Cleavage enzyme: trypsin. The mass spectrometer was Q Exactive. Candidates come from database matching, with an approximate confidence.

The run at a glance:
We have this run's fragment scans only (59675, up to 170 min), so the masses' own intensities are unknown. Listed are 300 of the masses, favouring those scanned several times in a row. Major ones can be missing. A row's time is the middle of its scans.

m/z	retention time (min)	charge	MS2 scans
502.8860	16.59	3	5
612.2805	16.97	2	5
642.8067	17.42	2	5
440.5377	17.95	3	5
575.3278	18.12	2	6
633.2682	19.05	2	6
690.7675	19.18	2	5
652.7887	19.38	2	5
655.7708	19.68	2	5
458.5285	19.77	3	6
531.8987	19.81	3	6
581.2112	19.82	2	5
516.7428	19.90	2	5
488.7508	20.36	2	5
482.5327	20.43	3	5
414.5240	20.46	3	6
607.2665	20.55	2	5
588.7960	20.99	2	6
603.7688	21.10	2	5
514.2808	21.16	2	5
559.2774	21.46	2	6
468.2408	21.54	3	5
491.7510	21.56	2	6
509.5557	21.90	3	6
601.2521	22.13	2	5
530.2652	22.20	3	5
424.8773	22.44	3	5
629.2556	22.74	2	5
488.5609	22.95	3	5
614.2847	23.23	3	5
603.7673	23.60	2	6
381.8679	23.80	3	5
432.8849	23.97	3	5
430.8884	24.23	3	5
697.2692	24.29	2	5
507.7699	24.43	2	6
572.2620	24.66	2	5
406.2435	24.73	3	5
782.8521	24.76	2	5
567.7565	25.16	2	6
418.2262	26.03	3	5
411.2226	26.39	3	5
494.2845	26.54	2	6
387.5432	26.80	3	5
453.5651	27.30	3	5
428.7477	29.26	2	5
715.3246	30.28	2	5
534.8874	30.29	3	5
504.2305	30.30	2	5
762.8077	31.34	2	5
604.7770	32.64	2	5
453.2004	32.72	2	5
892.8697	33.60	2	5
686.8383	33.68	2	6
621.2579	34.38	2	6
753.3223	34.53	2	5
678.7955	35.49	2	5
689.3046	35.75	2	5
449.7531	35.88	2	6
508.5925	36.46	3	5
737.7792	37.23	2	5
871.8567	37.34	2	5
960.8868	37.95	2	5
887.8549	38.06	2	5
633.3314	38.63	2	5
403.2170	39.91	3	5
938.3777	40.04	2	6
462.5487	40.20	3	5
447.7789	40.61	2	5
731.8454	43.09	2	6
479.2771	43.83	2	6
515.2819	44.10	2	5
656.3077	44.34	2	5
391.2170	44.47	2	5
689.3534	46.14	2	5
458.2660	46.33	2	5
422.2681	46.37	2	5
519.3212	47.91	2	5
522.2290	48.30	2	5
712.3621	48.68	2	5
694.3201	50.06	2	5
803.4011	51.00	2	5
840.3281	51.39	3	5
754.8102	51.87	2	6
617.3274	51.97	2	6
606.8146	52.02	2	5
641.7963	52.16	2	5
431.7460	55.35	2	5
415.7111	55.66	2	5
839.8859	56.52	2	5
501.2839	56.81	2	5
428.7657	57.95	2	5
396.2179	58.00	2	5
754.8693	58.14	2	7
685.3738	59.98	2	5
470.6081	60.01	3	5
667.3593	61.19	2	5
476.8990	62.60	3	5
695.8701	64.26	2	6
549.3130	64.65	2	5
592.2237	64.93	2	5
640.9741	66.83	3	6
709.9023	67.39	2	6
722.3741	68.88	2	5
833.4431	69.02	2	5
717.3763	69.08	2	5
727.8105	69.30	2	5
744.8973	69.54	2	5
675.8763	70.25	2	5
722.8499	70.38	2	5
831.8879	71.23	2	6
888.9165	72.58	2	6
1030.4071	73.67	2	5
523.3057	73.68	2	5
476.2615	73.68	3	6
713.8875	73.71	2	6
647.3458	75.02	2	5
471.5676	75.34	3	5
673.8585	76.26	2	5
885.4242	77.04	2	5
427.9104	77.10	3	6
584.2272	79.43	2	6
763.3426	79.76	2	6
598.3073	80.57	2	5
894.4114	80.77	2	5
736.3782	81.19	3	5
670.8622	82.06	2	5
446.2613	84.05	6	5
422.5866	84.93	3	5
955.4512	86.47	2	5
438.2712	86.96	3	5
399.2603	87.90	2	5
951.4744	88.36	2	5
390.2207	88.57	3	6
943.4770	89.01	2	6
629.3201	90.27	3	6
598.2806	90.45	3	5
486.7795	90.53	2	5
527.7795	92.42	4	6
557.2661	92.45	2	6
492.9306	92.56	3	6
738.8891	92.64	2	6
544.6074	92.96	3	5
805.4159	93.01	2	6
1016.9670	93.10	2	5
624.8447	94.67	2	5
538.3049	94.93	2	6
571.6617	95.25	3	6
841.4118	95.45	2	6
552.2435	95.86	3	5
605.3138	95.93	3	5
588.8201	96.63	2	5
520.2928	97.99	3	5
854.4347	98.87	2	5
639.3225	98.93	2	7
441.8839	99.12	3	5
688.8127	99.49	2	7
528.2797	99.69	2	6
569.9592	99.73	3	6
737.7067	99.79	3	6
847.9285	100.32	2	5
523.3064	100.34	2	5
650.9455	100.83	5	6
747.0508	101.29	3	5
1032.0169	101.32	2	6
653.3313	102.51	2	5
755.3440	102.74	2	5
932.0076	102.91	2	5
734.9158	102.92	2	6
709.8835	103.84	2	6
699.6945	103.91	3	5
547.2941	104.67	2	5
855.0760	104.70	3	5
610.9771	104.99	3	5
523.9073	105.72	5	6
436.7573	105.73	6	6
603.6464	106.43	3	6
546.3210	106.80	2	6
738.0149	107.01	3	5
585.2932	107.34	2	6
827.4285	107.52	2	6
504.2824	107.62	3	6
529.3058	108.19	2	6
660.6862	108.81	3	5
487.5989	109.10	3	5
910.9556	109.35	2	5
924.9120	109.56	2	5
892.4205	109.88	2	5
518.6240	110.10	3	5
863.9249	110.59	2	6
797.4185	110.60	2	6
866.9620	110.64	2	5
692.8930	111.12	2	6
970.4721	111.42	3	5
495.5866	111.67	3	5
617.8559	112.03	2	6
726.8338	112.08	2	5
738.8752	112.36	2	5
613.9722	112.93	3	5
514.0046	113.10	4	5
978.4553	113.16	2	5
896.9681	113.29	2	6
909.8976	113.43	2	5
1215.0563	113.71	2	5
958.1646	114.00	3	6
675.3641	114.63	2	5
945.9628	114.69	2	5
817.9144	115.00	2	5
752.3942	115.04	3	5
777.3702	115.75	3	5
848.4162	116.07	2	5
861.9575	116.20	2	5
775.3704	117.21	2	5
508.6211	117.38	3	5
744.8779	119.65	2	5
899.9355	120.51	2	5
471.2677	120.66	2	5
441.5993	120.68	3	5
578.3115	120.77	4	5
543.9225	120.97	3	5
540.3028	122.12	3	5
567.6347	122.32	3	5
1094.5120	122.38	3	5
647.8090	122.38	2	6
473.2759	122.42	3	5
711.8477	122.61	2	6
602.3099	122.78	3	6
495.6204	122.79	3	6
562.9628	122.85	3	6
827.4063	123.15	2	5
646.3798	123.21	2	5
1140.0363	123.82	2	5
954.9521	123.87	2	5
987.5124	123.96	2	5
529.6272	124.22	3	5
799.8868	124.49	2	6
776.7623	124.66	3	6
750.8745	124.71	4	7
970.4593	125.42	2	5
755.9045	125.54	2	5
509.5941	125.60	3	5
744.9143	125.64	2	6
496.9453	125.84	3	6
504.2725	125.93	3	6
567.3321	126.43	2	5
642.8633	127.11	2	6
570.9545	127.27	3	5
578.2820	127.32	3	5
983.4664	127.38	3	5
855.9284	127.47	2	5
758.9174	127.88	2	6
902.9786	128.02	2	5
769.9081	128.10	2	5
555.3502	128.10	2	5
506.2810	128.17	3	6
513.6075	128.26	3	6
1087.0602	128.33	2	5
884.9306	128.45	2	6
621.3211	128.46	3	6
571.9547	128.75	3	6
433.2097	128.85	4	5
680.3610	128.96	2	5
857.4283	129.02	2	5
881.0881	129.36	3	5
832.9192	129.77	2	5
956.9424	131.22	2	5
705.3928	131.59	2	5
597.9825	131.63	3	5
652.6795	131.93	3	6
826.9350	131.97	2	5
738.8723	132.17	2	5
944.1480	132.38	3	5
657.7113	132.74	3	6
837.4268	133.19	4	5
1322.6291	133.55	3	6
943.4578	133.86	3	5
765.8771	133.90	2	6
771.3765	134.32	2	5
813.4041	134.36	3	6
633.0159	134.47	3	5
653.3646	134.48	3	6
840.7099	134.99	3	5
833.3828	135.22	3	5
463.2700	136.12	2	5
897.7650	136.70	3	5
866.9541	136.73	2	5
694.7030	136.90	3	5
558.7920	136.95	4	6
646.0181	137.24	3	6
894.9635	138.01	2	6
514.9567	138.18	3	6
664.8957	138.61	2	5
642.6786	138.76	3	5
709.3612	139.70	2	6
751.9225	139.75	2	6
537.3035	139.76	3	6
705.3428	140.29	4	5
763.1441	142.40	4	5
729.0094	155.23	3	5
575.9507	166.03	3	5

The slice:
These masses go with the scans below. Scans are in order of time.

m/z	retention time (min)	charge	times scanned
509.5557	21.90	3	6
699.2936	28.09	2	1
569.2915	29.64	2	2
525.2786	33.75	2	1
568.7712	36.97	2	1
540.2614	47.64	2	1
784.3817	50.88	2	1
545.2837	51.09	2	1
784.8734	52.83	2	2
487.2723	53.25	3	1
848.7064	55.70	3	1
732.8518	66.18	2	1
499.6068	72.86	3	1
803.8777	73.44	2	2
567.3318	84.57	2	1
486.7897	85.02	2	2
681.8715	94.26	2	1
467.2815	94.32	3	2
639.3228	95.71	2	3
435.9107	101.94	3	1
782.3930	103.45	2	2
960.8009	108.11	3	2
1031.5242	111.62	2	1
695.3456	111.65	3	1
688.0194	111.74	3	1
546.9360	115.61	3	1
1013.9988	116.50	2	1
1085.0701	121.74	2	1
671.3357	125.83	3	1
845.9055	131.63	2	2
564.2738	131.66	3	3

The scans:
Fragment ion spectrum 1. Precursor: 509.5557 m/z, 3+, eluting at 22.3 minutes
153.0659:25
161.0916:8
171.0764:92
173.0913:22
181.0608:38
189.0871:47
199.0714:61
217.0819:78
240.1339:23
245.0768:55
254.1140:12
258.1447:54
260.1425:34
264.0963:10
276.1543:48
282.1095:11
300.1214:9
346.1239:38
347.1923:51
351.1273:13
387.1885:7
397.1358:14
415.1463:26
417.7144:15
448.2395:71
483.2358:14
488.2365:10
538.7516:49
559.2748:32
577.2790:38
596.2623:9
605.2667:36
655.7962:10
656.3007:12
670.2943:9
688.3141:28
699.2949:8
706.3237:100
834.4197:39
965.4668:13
Possible sequences:
- ESTDEMKEETAEK (0.99)
Annotated peaks: 173.09: internal TA | 189.09: a2 | 199.07: b2-H2O | 217.08: b2 | 245.08: internal DE | 258.14: y2-H2O | 260.14: internal MK | 276.15: y2 | 300.12: b3-H2O | 346.12: internal TDE | 347.19: y3 | 387.19: internal KEE | 415.15: b4-H2O | 417.71: y7 2+ | 448.24: y4 | 483.24: y8 2+ | 488.24: internal KEET | 538.75: y9-H2O 2+ | 559.27: y5-H2O | 577.28: y5 | 596.26: y10-H2O 2+ | 605.27: y10 2+ | 655.80: y11 2+ | 656.30: y11 2+ M+1 | 688.31: y6-H2O | 699.29: y12 2+ | 706.32: y6 | 834.42: y7 | 965.47: y8

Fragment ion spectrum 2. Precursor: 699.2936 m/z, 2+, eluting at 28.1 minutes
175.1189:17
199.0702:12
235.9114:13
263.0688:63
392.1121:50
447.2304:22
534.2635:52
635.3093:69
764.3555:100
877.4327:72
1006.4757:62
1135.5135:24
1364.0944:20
Possible sequences:
- M[+15.9949]DEELETSGNTR (0.99)
Annotated peaks: 175.12: y1 | 199.07: b2-CH4SO | 263.07: b2 | 392.11: b3 | 447.23: y4 | 534.26: y5 | 635.31: y6 | 764.36: y7 | 877.43: y8 | 1006.48: y9 | 1135.51: y10

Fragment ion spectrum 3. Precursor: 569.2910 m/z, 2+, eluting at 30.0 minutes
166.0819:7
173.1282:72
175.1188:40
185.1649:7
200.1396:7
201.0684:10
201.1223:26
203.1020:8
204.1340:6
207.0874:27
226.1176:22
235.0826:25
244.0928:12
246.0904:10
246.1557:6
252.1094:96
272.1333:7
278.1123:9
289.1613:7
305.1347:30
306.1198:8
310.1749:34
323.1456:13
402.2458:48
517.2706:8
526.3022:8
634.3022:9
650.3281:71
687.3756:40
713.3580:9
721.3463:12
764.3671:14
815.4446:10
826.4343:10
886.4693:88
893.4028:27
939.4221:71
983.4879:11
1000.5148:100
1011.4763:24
Possible sequences:
- HNAQGIDINR (0.99)
Annotated peaks: 175.12: y1 | 235.08: b2-NH3 | 252.11: b2 | 272.13: y2-NH3 | 289.16: y2 | 305.13: b3-H2O | 306.12: b3-NH3 | 323.15: b3 | 402.25: y3 | 517.27: y4 | 687.38: y6 | 815.44: y7 | 886.47: y8 | 983.49: y9-NH3 | 1000.51: y9

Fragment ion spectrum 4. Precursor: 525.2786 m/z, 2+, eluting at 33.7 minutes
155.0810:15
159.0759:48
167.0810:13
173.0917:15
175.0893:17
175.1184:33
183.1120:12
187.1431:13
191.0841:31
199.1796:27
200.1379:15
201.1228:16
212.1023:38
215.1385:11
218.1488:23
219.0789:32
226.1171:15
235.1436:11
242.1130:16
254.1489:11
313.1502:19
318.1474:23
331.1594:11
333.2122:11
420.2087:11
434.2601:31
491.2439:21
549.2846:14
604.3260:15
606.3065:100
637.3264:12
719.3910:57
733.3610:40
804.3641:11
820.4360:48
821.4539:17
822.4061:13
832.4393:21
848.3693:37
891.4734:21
Possible sequences:
- ASATLGDTSVK (0.99)
Annotated peaks: 155.08: internal AT-H2O | 159.08: b2 | 173.09: internal AT | 187.14: internal TL-CO | 212.10: b3-H2O | 215.14: internal TL | 313.15: b4-H2O | 331.16: b4 | 333.21: y3 | 434.26: y4 | 549.28: y5 | 606.31: y6 | 719.39: y7 | 804.36: b9 | 820.44: y8 | 891.47: y9

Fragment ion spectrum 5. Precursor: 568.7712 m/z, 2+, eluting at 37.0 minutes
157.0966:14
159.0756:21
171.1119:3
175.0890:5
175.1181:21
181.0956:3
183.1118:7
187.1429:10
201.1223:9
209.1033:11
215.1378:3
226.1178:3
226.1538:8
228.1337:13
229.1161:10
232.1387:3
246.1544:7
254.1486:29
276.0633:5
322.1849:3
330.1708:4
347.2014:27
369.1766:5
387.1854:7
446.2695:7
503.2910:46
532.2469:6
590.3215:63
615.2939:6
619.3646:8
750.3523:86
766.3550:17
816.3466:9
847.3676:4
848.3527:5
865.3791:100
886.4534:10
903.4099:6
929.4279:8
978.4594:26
Possible sequences:
- GTLDC[+57.0215]SGVTAR (0.99)
Annotated peaks: 157.10: internal GV | 159.08: b2 | 175.12: y1 | 183.11: internal VT-H2O | 187.14: internal TL-CO | 201.12: internal VT | 215.14: internal TL | 229.12: internal LD | 246.15: y2 | 254.15: b3-H2O | 276.06: internal DC[+57.0215] | 347.20: y3 | 369.18: b4-H2O | 387.19: b4 | 446.27: y4 | 503.29: y5 | 590.32: y6 | 750.35: y7 | 847.37: y8-H2O | 848.35: y8-NH3 | 865.38: y8 | 978.46: y9

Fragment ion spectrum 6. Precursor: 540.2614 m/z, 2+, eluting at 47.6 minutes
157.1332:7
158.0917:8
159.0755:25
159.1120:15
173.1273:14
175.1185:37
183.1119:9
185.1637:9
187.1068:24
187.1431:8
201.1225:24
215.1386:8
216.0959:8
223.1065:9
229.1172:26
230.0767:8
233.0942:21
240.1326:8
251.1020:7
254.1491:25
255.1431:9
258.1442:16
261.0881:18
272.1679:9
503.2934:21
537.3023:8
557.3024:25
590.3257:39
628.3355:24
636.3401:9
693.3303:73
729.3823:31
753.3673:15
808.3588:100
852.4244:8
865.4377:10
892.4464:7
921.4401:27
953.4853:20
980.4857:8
Compared with scan 5, this peptide measures about 57.02 Da lighter. The peaks in common include that scan's b2, y1, y5 and y6. Moved by the same mass: that scan's y7 to 693.33, y8 to 808.36, y9 to 921.44.
Possible sequences:
- GTLDCSGVTAR (0.99)
Annotated peaks: 158.09: y1-NH3 | 159.08: b2 | 173.13: internal VT-CO | 175.12: y1 | 183.11: internal VT-H2O | 187.14: internal TL-CO | 201.12: internal VT | 215.14: internal TL | 229.12: internal LD | 240.13: internal GVT-H2O | 254.15: b3-H2O | 258.14: internal GVT | 503.29: y5 | 590.33: y6 | 693.33: y7 | 808.36: y8 | 921.44: y9

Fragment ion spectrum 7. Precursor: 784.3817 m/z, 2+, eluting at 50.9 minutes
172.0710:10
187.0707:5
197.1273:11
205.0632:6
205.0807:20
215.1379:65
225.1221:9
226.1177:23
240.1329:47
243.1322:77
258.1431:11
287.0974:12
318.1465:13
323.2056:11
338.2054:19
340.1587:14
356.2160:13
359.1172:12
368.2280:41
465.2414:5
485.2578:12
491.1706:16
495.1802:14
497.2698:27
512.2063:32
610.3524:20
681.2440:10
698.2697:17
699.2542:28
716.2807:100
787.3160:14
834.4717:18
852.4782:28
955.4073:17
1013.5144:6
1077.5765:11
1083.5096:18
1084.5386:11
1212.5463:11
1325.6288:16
Possible sequences:
- ELLEKPAAPQNGDGE (0.99)
Annotated peaks: 172.07: internal NG | 187.07: y2-H2O | 205.08: y2 | 215.14: a2 | 225.12: b2-H2O | 226.12: internal PQ | 240.13: internal PAA | 243.13: b2 | 258.14: internal EK | 287.10: internal NGD | 338.21: b3-H2O | 340.16: internal PQN | 356.22: b3 | 359.12: y4-H2O | 368.23: internal KPAA | 465.24: internal PAAPQ | 485.26: b4 | 491.17: y5 | 512.21: internal PQNGD | 698.27: y7-H2O | 699.25: y7-NH3 | 716.28: y7 | 787.32: y8 | 834.47: b8-H2O | 852.48: b8 | 955.41: y10 | 1083.51: y11 | 1212.55: y12 | 1325.63: y13

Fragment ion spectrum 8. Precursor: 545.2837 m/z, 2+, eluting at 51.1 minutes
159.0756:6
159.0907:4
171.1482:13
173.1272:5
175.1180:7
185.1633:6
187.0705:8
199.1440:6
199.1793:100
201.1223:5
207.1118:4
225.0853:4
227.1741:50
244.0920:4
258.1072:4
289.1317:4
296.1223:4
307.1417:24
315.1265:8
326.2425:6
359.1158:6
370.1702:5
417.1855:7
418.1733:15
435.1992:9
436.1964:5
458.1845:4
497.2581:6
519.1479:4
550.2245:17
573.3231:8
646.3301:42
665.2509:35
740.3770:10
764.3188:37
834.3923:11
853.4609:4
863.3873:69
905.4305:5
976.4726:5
Possible sequences: unknown

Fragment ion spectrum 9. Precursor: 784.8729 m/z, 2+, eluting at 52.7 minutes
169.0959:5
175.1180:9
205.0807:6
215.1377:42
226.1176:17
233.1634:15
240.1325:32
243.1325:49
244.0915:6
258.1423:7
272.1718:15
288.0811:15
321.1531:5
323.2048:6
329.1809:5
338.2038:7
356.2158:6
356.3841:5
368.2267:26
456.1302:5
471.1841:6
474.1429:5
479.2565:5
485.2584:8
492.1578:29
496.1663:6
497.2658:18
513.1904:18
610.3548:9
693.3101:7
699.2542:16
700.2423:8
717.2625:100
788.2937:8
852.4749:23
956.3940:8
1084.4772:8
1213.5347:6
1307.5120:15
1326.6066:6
Compared with scan 7, the neutral mass is about 0.98 Da heavier. Shared peaks include scan 7's b2, b3, b4, b8 and y2. Moved by the same mass: scan 7's y5 to 492.16, y7 to 717.26, y8 to 788.29, y10 to 956.39, y11 to 1084.48.
Possible sequences:
- ELLEKPAAPQN[+0.9840]GDGE (0.95)
Annotated peaks: 169.10: internal PA | 205.08: y2 | 215.14: a2 | 226.12: internal PQ | 240.13: internal PAA | 243.13: b2 | 244.09: internal QN[+0.9840] | 258.14: internal EK | 288.08: internal N[+0.9840]GD | 338.20: b3-H2O | 356.22: b3 | 368.23: internal KPAA | 474.14: y5-H2O | 485.26: b4 | 492.16: y5 | 513.19: internal PQN[+0.9840]GD | 699.25: y7-H2O | 700.24: y7-NH3 | 717.26: y7 | 788.29: y8 | 852.47: b8 | 956.39: y10 | 1084.48: y11 | 1213.53: y12 | 1326.61: y13

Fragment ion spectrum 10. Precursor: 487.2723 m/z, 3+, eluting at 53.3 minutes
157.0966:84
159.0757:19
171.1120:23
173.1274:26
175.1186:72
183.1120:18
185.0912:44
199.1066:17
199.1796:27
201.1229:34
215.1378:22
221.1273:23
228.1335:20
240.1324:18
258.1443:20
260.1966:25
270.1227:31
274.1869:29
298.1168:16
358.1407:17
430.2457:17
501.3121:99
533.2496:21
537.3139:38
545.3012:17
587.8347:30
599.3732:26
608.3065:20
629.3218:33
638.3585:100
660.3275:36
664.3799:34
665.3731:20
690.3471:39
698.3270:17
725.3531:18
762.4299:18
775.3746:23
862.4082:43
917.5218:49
Possible sequences:
- SPTTRPGVYGGIVR (0.99)
Annotated peaks: 157.10: a2 | 171.11: internal GI | 175.12: y1 | 185.09: b2 | 199.11: internal PT | 228.13: internal GGI | 258.14: a3 | 274.19: y2 | 501.31: y5 | 537.31: y10 2+ | 587.83: y11 2+ | 638.36: y12 2+ | 664.38: y6 | 917.52: y9

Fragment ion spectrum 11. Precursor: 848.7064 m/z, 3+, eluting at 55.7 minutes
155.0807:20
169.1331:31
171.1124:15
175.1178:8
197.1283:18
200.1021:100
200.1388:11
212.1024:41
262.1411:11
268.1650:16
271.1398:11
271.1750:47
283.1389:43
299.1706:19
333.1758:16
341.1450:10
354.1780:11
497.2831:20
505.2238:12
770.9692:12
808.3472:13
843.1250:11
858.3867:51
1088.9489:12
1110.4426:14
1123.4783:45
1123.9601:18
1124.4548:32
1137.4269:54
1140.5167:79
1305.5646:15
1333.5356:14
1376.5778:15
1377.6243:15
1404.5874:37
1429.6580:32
Possible sequences:
- GAAVADDEEEGAPVAPNAPNAAGDAKD with a sodium ion in place of a proton (+21.982 Da); the site is not settled (0.40)
Annotated peaks: 169.13: internal PV-CO | 171.11: internal AV | 197.13: internal PV | 200.10: b3 | 200.14: internal AK | 212.10: internal PN | 262.14: y2 | 268.17: internal APV | 271.18: a4 | 283.14: internal APN | 299.17: b4 | 333.18: y3 | 354.18: internal APNA | 505.22: y5 | 858.39: y9 | 1123.48: y23 2+ | 1137.43: b12 | 1140.52: y12 | 1333.54: b14 | 1404.59: b15

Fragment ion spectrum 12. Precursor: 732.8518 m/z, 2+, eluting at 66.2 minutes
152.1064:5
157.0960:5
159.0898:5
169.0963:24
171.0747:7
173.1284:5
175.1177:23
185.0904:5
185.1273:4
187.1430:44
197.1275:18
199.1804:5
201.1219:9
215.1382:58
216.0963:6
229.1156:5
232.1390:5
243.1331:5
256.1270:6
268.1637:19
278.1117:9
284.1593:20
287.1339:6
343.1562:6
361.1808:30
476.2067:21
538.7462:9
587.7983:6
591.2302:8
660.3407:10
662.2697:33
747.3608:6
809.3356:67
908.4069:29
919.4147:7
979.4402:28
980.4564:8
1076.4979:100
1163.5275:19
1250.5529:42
Possible sequences:
- ITSSPAVFADDEGR (0.99)
Annotated peaks: 157.10: internal SP-CO | 169.10: internal PA | 175.12: y1 | 185.09: internal SP | 187.14: a2 | 197.13: b2-H2O | 215.14: b2 | 232.14: y2 | 256.13: internal SPA | 268.16: internal PAV | 284.16: b3-H2O | 343.16: internal SSPA | 361.18: y3 | 476.21: y4 | 538.75: y10 2+ | 591.23: y5 | 662.27: y6 | 809.34: y7 | 908.41: y8 | 979.44: y9 | 1076.50: y10 | 1163.53: y11 | 1250.55: y12

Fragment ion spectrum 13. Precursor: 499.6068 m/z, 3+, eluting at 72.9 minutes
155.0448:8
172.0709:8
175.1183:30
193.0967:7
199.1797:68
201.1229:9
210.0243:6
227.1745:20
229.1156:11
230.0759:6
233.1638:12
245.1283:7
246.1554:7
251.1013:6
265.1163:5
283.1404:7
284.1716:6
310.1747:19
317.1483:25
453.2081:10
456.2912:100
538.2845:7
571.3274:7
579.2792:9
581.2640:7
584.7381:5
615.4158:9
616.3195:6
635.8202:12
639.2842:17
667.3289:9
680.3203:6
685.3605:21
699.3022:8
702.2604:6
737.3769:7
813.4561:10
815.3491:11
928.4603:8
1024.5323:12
Possible sequences:
- LLIDNDKNDPLAR (0.99)
Annotated peaks: 175.12: y1 | 199.18: a2 | 201.12: internal ID-CO | 227.17: b2 | 229.12: internal ID | 230.08: internal DN | 246.16: y2 | 456.29: y4 | 579.28: y10 2+ | 635.82: y11 2+ | 667.33: b6-NH3 | 685.36: y6 | 813.46: y7

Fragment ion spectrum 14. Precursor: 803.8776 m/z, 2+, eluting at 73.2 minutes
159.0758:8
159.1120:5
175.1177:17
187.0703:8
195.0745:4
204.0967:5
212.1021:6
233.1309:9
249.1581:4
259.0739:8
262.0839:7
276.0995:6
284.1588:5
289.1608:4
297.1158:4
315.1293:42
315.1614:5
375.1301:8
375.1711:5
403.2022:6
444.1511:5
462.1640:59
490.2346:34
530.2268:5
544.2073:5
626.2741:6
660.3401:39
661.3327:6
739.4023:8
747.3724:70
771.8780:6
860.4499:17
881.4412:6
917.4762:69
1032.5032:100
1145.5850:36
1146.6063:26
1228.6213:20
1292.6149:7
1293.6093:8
Possible sequences:
- DAQM[+15.9949]IDGLSGLSNNR (0.99)
Annotated peaks: 159.08: a2 | 175.12: y1 | 187.07: b2 | 276.10: internal QM[+15.9949] | 289.16: y2 | 297.12: b3-H2O | 315.13: b3 | 403.20: y3 | 444.15: b4-H2O | 462.16: b4 | 490.23: y4 | 626.27: b6-CH4SO | 660.34: y6 | 747.37: y7 | 771.88: prec-CH4SO 2+ | 860.45: y8 | 917.48: y9 | 1032.50: y10 | 1145.59: y11 | 1228.62: y12-CH4SO | 1292.61: y12 | 1293.61: y12 M+1

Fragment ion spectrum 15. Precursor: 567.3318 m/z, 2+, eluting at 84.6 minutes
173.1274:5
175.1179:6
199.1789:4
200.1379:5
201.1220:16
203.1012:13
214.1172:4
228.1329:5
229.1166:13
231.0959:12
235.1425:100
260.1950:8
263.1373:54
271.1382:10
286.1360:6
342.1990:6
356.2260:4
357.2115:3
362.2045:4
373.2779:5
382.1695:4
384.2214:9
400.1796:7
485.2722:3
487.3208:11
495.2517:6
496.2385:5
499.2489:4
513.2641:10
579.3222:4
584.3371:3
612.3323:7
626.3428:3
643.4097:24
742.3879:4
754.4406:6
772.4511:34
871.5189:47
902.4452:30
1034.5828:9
Possible sequences:
- VYVEGVNIIK (0.99)
Annotated peaks: 200.14: internal NI-CO | 201.12: internal VE-CO | 214.12: internal VN | 228.13: internal NI | 229.12: internal VE | 235.14: a2 | 260.20: y2 | 263.14: b2 | 271.14: internal GVN | 286.14: internal VEG | 362.20: b3 | 373.28: y3 | 384.22: internal GVNI | 400.18: internal EGVN | 487.32: y4 | 643.41: y6 | 754.44: y7-H2O | 772.45: y7 | 871.52: y8 | 1034.58: y9

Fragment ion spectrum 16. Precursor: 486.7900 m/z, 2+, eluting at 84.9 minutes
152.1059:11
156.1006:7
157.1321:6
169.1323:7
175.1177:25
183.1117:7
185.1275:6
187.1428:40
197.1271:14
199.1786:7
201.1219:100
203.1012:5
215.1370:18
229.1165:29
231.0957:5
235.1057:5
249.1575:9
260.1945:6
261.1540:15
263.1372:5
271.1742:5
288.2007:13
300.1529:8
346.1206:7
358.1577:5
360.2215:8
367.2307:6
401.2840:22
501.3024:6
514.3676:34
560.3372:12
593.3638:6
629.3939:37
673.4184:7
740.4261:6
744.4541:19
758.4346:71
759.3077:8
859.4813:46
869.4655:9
Possible sequences:
- LTEDILLR (0.99)
Annotated peaks: 175.12: y1 | 187.14: a2 | 197.13: b2-H2O | 201.12: internal DI-CO | 203.10: internal TE-CO | 215.14: b2 | 229.12: internal DI | 231.10: internal TE | 271.17: y2-NH3 | 288.20: y2 | 346.12: internal TED | 358.16: internal EDI | 401.28: y3 | 514.37: y4 | 629.39: y5 | 740.43: y6-H2O | 758.43: y6 | 859.48: y7

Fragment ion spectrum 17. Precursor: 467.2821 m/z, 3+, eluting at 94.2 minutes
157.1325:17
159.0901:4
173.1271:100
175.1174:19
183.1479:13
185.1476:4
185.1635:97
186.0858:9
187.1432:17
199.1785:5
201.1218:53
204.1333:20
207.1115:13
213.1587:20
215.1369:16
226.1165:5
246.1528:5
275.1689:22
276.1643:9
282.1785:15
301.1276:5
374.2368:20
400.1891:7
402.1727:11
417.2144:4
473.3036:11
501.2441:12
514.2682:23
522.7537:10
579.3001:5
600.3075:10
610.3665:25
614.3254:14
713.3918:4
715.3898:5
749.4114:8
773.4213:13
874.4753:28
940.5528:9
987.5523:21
Possible sequences:
- LVSILTYHVVAGK (0.99)
Annotated peaks: 173.13: internal SI-CO | 185.16: a2 | 187.14: internal LT-CO | 201.12: internal SI | 204.13: y2 | 213.16: b2 | 215.14: internal LT | 275.17: y3 | 282.18: b3-H2O | 301.13: internal YH | 374.24: y4 | 402.17: internal TYH | 473.30: y5 | 501.24: internal TYHV | 610.37: y6 | 773.42: y7 | 874.48: y8 | 987.55: y9

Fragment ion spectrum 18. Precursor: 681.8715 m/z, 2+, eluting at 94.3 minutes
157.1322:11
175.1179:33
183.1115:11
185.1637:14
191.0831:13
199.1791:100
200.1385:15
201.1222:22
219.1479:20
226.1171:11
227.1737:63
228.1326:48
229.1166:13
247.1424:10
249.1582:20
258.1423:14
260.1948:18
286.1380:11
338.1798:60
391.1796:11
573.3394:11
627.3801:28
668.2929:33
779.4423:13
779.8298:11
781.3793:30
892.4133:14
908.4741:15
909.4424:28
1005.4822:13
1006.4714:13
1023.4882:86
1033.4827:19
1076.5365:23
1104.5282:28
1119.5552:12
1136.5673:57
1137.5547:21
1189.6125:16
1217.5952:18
Possible sequences:
- LLLNQLNTDYR (0.99)
Annotated peaks: 175.12: y1 | 199.18: a2 | 200.14: internal LN-CO | 227.17: b2 | 228.13: internal LN | 338.18: y2 | 668.29: y5 | 781.38: y6 | 892.41: y7-NH3 | 909.44: y7 | 1005.48: y8-H2O | 1023.49: y8 | 1119.56: y9-NH3 | 1136.57: y9

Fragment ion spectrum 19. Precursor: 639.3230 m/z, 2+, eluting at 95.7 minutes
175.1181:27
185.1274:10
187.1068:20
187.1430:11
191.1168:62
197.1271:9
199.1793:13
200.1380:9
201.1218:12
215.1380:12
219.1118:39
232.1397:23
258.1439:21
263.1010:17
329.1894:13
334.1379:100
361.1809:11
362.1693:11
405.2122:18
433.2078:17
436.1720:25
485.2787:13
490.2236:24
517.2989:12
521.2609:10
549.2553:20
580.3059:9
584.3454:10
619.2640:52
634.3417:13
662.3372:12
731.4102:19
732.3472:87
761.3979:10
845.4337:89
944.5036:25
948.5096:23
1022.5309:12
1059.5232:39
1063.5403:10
Possible sequences:
- AFDVLIEEEGR (0.99)
Annotated peaks: 175.12: y1 | 191.12: a2 | 219.11: b2 | 232.14: y2 | 263.10: internal FD | 334.14: b3 | 361.18: y3 | 362.17: internal FDV | 405.21: a4 | 433.21: b4 | 490.22: y4 | 521.26: y9-H2O 2+ | 619.26: y5 | 732.35: y6 | 845.43: y7 | 944.50: y8 | 1059.52: y9

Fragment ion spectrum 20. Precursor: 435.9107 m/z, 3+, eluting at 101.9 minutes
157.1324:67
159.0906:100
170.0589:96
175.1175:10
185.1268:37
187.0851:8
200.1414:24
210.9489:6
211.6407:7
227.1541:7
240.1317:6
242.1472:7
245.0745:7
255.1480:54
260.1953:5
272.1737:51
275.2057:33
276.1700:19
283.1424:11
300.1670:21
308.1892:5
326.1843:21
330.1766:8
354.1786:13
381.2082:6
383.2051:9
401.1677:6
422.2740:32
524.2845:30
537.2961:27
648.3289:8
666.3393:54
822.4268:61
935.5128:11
Possible sequences:
- WLALGVEDFKK (0.99)
Annotated peaks: 157.13: internal LA-CO | 159.09: W immonium | 185.13: internal LA | 211.64: y3 2+ | 242.15: internal ALG | 245.07: internal ED | 272.17: a2 | 275.21: y2 | 276.17: internal FK | 300.17: b2 | 383.21: y6 2+ | 422.27: y3 | 537.30: y4 | 648.33: y5-H2O | 666.34: y5 | 822.43: y7 | 935.51: y8

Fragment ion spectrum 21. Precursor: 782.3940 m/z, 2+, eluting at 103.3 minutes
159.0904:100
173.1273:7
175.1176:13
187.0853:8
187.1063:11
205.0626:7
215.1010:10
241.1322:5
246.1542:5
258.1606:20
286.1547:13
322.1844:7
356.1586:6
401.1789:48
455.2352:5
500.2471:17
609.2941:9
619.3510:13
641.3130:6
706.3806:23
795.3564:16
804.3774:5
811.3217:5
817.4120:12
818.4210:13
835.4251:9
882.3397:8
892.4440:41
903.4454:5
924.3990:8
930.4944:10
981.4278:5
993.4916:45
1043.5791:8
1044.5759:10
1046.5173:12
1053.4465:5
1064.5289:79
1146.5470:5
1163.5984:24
Possible sequences:
- DVWVATGESPTVFR (0.99)
Annotated peaks: 159.09: W immonium | 175.12: y1 | 187.11: a2 | 215.10: b2 | 258.16: internal VW-CO | 286.15: internal VW | 322.18: y2 | 401.18: b3 | 500.25: b4 | 619.35: y5 | 706.38: y6 | 817.41: y7-H2O | 818.42: y7-H2O M+1 | 835.43: y7 | 892.44: y8 | 993.49: y9 | 1046.52: y10-H2O | 1064.53: y10 | 1163.60: y11
Further peaks fit a co-eluting peptide: AFVHWYVGEGM[+15.9949]EEGEFSEAR/3 at m/z 782.67, with 246.15: y2 | 455.24: b4 | 609.29: y5 | 641.31: b5 | 795.36: y7 | 804.38: b6 | 903.45: b7 | 924.40: y8 | 1053.45: y9

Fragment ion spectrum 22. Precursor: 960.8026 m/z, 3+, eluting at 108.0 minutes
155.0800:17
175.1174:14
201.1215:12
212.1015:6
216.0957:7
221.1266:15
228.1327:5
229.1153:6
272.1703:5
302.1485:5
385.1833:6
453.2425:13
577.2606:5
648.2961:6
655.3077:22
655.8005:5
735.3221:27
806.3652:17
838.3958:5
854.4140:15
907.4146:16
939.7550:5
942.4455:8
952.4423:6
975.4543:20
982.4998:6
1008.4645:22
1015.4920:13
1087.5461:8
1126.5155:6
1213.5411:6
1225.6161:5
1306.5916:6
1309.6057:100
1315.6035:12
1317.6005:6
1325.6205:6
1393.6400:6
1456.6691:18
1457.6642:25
Possible sequences:
- GAAPGVSNSLGAAGSQVFPGFTTASASNNSR (0.90)
Annotated peaks: 155.08: internal PG | 175.12: y1 | 201.12: internal SL | 216.10: internal SQ | 228.13: internal QV | 302.15: internal FPG | 453.24: b6 | 577.26: y5 | 648.30: y6 | 655.31: y13 2+ | 735.32: y7 | 806.37: y8 | 854.41: b10 | 907.41: y9 | 982.50: b12 | 1008.46: y10 | 1309.61: y13 | 1325.62: b16 | 1456.67: y14 | 1457.66: y14 M+1

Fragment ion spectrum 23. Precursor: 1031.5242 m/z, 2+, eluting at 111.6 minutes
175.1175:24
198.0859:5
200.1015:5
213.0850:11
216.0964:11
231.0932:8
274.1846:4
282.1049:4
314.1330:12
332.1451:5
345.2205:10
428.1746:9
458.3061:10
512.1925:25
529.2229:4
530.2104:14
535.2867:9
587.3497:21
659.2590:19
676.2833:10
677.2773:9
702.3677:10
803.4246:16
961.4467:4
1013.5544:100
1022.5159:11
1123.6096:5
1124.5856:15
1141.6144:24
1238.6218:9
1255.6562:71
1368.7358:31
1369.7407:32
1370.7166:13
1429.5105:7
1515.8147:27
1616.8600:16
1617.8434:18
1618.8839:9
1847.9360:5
Possible sequences:
- QSTETFINQPITDELAVR (0.99)
Annotated peaks: 175.12: y1 | 198.09: b2-H2O | 216.10: b2 | 274.18: y2 | 314.13: internal TET-H2O | 332.15: internal TET | 345.22: y3 | 428.17: b4-H2O | 458.31: y4 | 529.22: b5-H2O | 530.21: b5-NH3 | 587.35: y5 | 676.28: b6-H2O | 677.28: b6-NH3 | 702.37: y6 | 803.42: y7 | 1013.55: y9 | 1022.52: prec-H2O 2+ | 1123.61: y10-H2O | 1124.59: y10-NH3 | 1141.61: y10 | 1238.62: y11-NH3 | 1255.66: y11 | 1368.74: y12 | 1369.74: y12 M+1 | 1515.81: y13 | 1616.86: y14

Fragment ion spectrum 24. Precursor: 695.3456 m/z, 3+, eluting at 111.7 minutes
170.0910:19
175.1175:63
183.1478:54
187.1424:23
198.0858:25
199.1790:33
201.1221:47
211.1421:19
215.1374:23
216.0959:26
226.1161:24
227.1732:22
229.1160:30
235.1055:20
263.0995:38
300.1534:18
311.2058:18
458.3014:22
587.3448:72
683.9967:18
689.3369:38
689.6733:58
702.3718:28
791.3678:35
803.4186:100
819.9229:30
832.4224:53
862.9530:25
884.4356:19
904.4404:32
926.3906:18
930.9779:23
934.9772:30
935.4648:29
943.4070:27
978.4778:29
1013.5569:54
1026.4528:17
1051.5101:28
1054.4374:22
Relative to scan 23, this peptide measures about 21.98 Da heavier. Shared peaks include that scan's b2, y1, y4, y5, y6, y7 and y9.
Possible sequences:
- QSTETFINQPITDELAVR with a sodium ion in place of a proton (+21.982 Da) (unlocalised) (0.90)
Annotated peaks: 175.12: y1 | 183.15: internal PI-CO | 187.14: internal IT-CO | 198.09: b2-H2O | 211.14: internal PI | 215.14: internal IT | 216.10: b2 | 226.12: internal QP | 458.30: y4 | 587.34: y5 | 689.34: prec-H2O 3+ | 689.67: prec-NH3 3+ | 702.37: y6 | 803.42: y7 | 884.44: y15 2+ | 943.41: b8 | 978.48: y17 2+ | 1013.56: y9 | 1054.44: b9-NH3

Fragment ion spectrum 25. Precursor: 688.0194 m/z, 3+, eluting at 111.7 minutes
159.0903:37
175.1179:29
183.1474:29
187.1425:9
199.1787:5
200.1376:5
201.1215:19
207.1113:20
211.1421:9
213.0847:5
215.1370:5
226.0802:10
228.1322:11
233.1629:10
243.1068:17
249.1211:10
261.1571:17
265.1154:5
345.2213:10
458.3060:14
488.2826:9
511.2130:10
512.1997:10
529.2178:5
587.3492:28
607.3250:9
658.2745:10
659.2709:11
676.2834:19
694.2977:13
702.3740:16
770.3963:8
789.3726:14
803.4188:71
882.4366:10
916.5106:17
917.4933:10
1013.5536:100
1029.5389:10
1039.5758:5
The same neutral mass as scan 23, at another charge and at about the same time. Shared peaks include that scan's y1, y3, y4, y5, y6, y7 and y9.
Possible sequences:
- QSTETFINQPITDELAVR (0.99)
Annotated peaks: 175.12: y1 | 183.15: internal PI-CO | 187.14: internal IT-CO | 200.14: internal IN-CO | 211.14: internal PI | 215.14: internal IT | 228.13: internal IN | 233.16: internal FI-CO | 243.11: internal NQ | 249.12: internal TF | 261.16: internal FI | 345.22: y3 | 458.31: y4 | 529.22: b5-H2O | 587.35: y5 | 676.28: b6-H2O | 694.30: b6 | 702.37: y6 | 789.37: b7-H2O | 803.42: y7 | 916.51: y8 | 1013.55: y9

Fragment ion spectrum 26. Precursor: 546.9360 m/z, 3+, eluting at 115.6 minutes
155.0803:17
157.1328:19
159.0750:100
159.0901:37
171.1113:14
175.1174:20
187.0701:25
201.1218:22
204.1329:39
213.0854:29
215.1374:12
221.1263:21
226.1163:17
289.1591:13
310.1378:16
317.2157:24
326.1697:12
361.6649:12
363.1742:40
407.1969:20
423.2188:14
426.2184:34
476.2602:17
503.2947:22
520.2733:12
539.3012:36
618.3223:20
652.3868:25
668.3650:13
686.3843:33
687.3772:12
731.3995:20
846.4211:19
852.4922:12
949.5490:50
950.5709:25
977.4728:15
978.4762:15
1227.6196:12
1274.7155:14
Possible sequences:
- DAPQHIMDIDWLGK (0.99)
Annotated peaks: 159.08: a2 | 159.09: W immonium | 187.07: b2 | 204.13: y2 | 317.22: y3 | 363.17: internal PQH | 476.26: internal PQHI | 503.29: y4 | 618.32: y5 | 731.40: y6 | 846.42: y7 | 977.47: y8 | 978.48: y8 M+1 | 1227.62: y10
Further peaks fit a co-eluting peptide: IGPPPDLPSLLLHNR/3 at m/z 546.98, with 171.11: b2 | 175.12: y1 | 289.16: y2 | 426.22: y3 | 539.30: y4 | 652.39: y5 | 949.55: y8 | 1274.72: y11

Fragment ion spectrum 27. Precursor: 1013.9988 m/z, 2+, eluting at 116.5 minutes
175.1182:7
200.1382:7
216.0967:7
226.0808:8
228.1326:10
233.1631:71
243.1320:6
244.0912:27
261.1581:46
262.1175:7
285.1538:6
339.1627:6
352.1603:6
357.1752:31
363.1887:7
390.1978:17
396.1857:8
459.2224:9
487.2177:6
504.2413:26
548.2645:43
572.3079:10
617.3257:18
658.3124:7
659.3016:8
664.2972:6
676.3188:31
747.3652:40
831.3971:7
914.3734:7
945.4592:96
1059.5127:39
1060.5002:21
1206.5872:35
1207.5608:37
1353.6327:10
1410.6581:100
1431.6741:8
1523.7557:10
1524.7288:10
Possible sequences:
- FIENIGFFNPTAQGQSEK (0.99)
Annotated peaks: 200.14: internal NI-CO | 216.10: internal QS | 226.08: internal EN-H2O | 228.13: internal NI | 233.16: a2 | 243.13: internal IE | 244.09: internal EN | 261.16: b2 | 262.12: internal FN | 285.15: internal NIG | 339.16: internal IEN-H2O | 357.18: internal IEN | 363.19: y3 | 390.20: b3 | 487.22: b4-NH3 | 504.24: b4 | 548.26: y5 | 617.33: b5 | 658.31: y6-H2O | 659.30: y6-NH3 | 676.32: y6 | 747.37: y7 | 831.40: y8-NH3 | 945.46: y9 | 1059.51: y10 | 1206.59: y11 | 1353.63: y12 | 1410.66: y13 | 1523.76: y14

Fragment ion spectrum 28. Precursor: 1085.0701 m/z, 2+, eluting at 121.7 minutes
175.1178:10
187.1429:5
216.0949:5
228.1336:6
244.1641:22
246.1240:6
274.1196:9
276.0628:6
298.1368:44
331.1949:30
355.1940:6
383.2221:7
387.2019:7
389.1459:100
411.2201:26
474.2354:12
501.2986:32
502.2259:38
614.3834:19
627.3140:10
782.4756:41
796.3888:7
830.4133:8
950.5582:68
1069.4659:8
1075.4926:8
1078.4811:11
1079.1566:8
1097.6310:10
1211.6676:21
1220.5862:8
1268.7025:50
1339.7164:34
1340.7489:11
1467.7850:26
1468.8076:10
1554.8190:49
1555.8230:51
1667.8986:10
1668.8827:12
Possible sequences:
- IDC[+57.0215]LISGAAGNFPAPALGISPK (0.99)
Annotated peaks: 216.09: internal SGA | 244.16: y2 | 246.12: internal C[+57.0215]L-CO | 274.12: internal C[+57.0215]L | 276.06: internal DC[+57.0215] | 331.19: y3 | 355.19: internal GISP | 387.20: internal C[+57.0215]LI | 389.15: b3 | 474.24: a4 | 501.30: y5 | 502.23: b4 | 614.38: y6 | 782.48: y8 | 950.56: y10 | 1097.63: y11 | 1211.67: y12 | 1268.70: y13 | 1339.72: y14 | 1467.79: y16 | 1554.82: y17 | 1555.82: y17 M+1 | 1667.90: y18

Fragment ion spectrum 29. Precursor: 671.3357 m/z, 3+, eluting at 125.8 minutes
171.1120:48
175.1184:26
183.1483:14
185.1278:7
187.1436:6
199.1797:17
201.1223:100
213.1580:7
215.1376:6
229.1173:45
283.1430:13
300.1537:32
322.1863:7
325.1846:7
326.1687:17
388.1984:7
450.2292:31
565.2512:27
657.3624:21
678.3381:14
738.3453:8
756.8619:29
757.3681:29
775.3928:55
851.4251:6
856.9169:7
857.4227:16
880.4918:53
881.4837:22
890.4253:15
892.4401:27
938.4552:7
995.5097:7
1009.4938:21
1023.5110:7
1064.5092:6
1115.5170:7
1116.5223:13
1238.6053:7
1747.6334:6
Possible sequences: unassigned

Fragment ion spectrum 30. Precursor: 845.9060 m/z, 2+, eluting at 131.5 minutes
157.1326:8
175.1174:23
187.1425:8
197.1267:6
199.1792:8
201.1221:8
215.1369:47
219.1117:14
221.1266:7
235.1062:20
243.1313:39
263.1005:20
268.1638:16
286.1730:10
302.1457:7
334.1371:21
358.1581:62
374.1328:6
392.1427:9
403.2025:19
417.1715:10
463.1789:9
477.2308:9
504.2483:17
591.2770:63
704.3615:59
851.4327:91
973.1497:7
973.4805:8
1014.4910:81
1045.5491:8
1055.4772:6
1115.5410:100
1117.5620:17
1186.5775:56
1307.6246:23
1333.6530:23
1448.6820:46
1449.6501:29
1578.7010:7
Possible sequences:
- IEDFATYFLSTGGNR (0.99)
Annotated peaks: 175.12: y1 | 201.12: internal LS | 215.14: a2 | 219.11: internal FA | 235.11: internal DF-CO | 243.13: b2 | 263.10: internal DF | 334.14: internal DFA | 358.16: b3 | 374.13: internal EDF-H2O | 392.14: internal EDF | 403.20: y4 | 463.18: internal EDFA | 504.25: y5 | 591.28: y6 | 704.36: y7 | 851.43: y8 | 1014.49: y9 | 1115.54: y10 | 1186.58: y11 | 1333.65: y12 | 1448.68: y13

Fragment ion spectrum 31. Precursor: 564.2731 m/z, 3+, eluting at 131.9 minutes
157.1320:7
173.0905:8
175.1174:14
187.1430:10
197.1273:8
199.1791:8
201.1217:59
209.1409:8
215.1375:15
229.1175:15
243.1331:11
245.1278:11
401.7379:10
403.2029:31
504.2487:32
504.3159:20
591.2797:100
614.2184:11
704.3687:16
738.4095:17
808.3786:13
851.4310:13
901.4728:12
The same neutral mass as scan 30, at another charge and at about the same time. The peaks in common include that scan's b2, y1, y4, y5, y6, y7 and y8.
Possible sequences:
- IEDFATYFLSTGGNR (0.99)
Annotated peaks: 173.09: internal AT | 175.12: y1 | 201.12: internal LS | 215.14: a2 | 243.13: b2 | 403.20: y4 | 504.25: y5 | 591.28: y6 | 704.37: y7 | 851.43: y8

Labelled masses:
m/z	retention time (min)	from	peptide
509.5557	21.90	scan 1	ESTDEMKEETAEK
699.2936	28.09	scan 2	M[+15.9949]DEELETSGNTR
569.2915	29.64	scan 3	HNAQGIDINR
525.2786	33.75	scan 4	ASATLGDTSVK
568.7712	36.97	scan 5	GTLDC[+57.0215]SGVTAR
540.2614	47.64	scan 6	GTLDCSGVTAR
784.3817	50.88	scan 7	ELLEKPAAPQNGDGE
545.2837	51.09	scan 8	unknown
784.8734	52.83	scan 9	ELLEKPAAPQN[+0.9840]GDGE
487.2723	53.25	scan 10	SPTTRPGVYGGIVR
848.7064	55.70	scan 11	GAAVADDEEEGAPVAPNAPNAAGDAKD with a sodium ion in place of a proton (+21.982 Da); the site is not settled (only a guess)
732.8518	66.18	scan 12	ITSSPAVFADDEGR
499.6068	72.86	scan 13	LLIDNDKNDPLAR
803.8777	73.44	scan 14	DAQM[+15.9949]IDGLSGLSNNR
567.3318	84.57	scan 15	VYVEGVNIIK
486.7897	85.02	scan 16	LTEDILLR
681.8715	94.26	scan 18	LLLNQLNTDYR
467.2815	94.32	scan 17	LVSILTYHVVAGK
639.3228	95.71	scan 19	AFDVLIEEEGR
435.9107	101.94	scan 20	WLALGVEDFKK
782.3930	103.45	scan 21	DVWVATGESPTVFR
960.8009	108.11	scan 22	GAAPGVSNSLGAAGSQVFPGFTTASASNNSR
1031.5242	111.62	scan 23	QSTETFINQPITDELAVR
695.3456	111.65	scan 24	QSTETFINQPITDELAVR, carrying a sodium ion in place of a proton (+21.982 Da) at an undetermined site
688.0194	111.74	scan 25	QSTETFINQPITDELAVR
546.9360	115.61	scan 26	DAPQHIMDIDWLGK
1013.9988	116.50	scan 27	FIENIGFFNPTAQGQSEK
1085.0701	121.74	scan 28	IDC[+57.0215]LISGAAGNFPAPALGISPK
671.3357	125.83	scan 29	unknown
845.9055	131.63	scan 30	IEDFATYFLSTGGNR
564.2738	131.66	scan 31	IEDFATYFLSTGGNR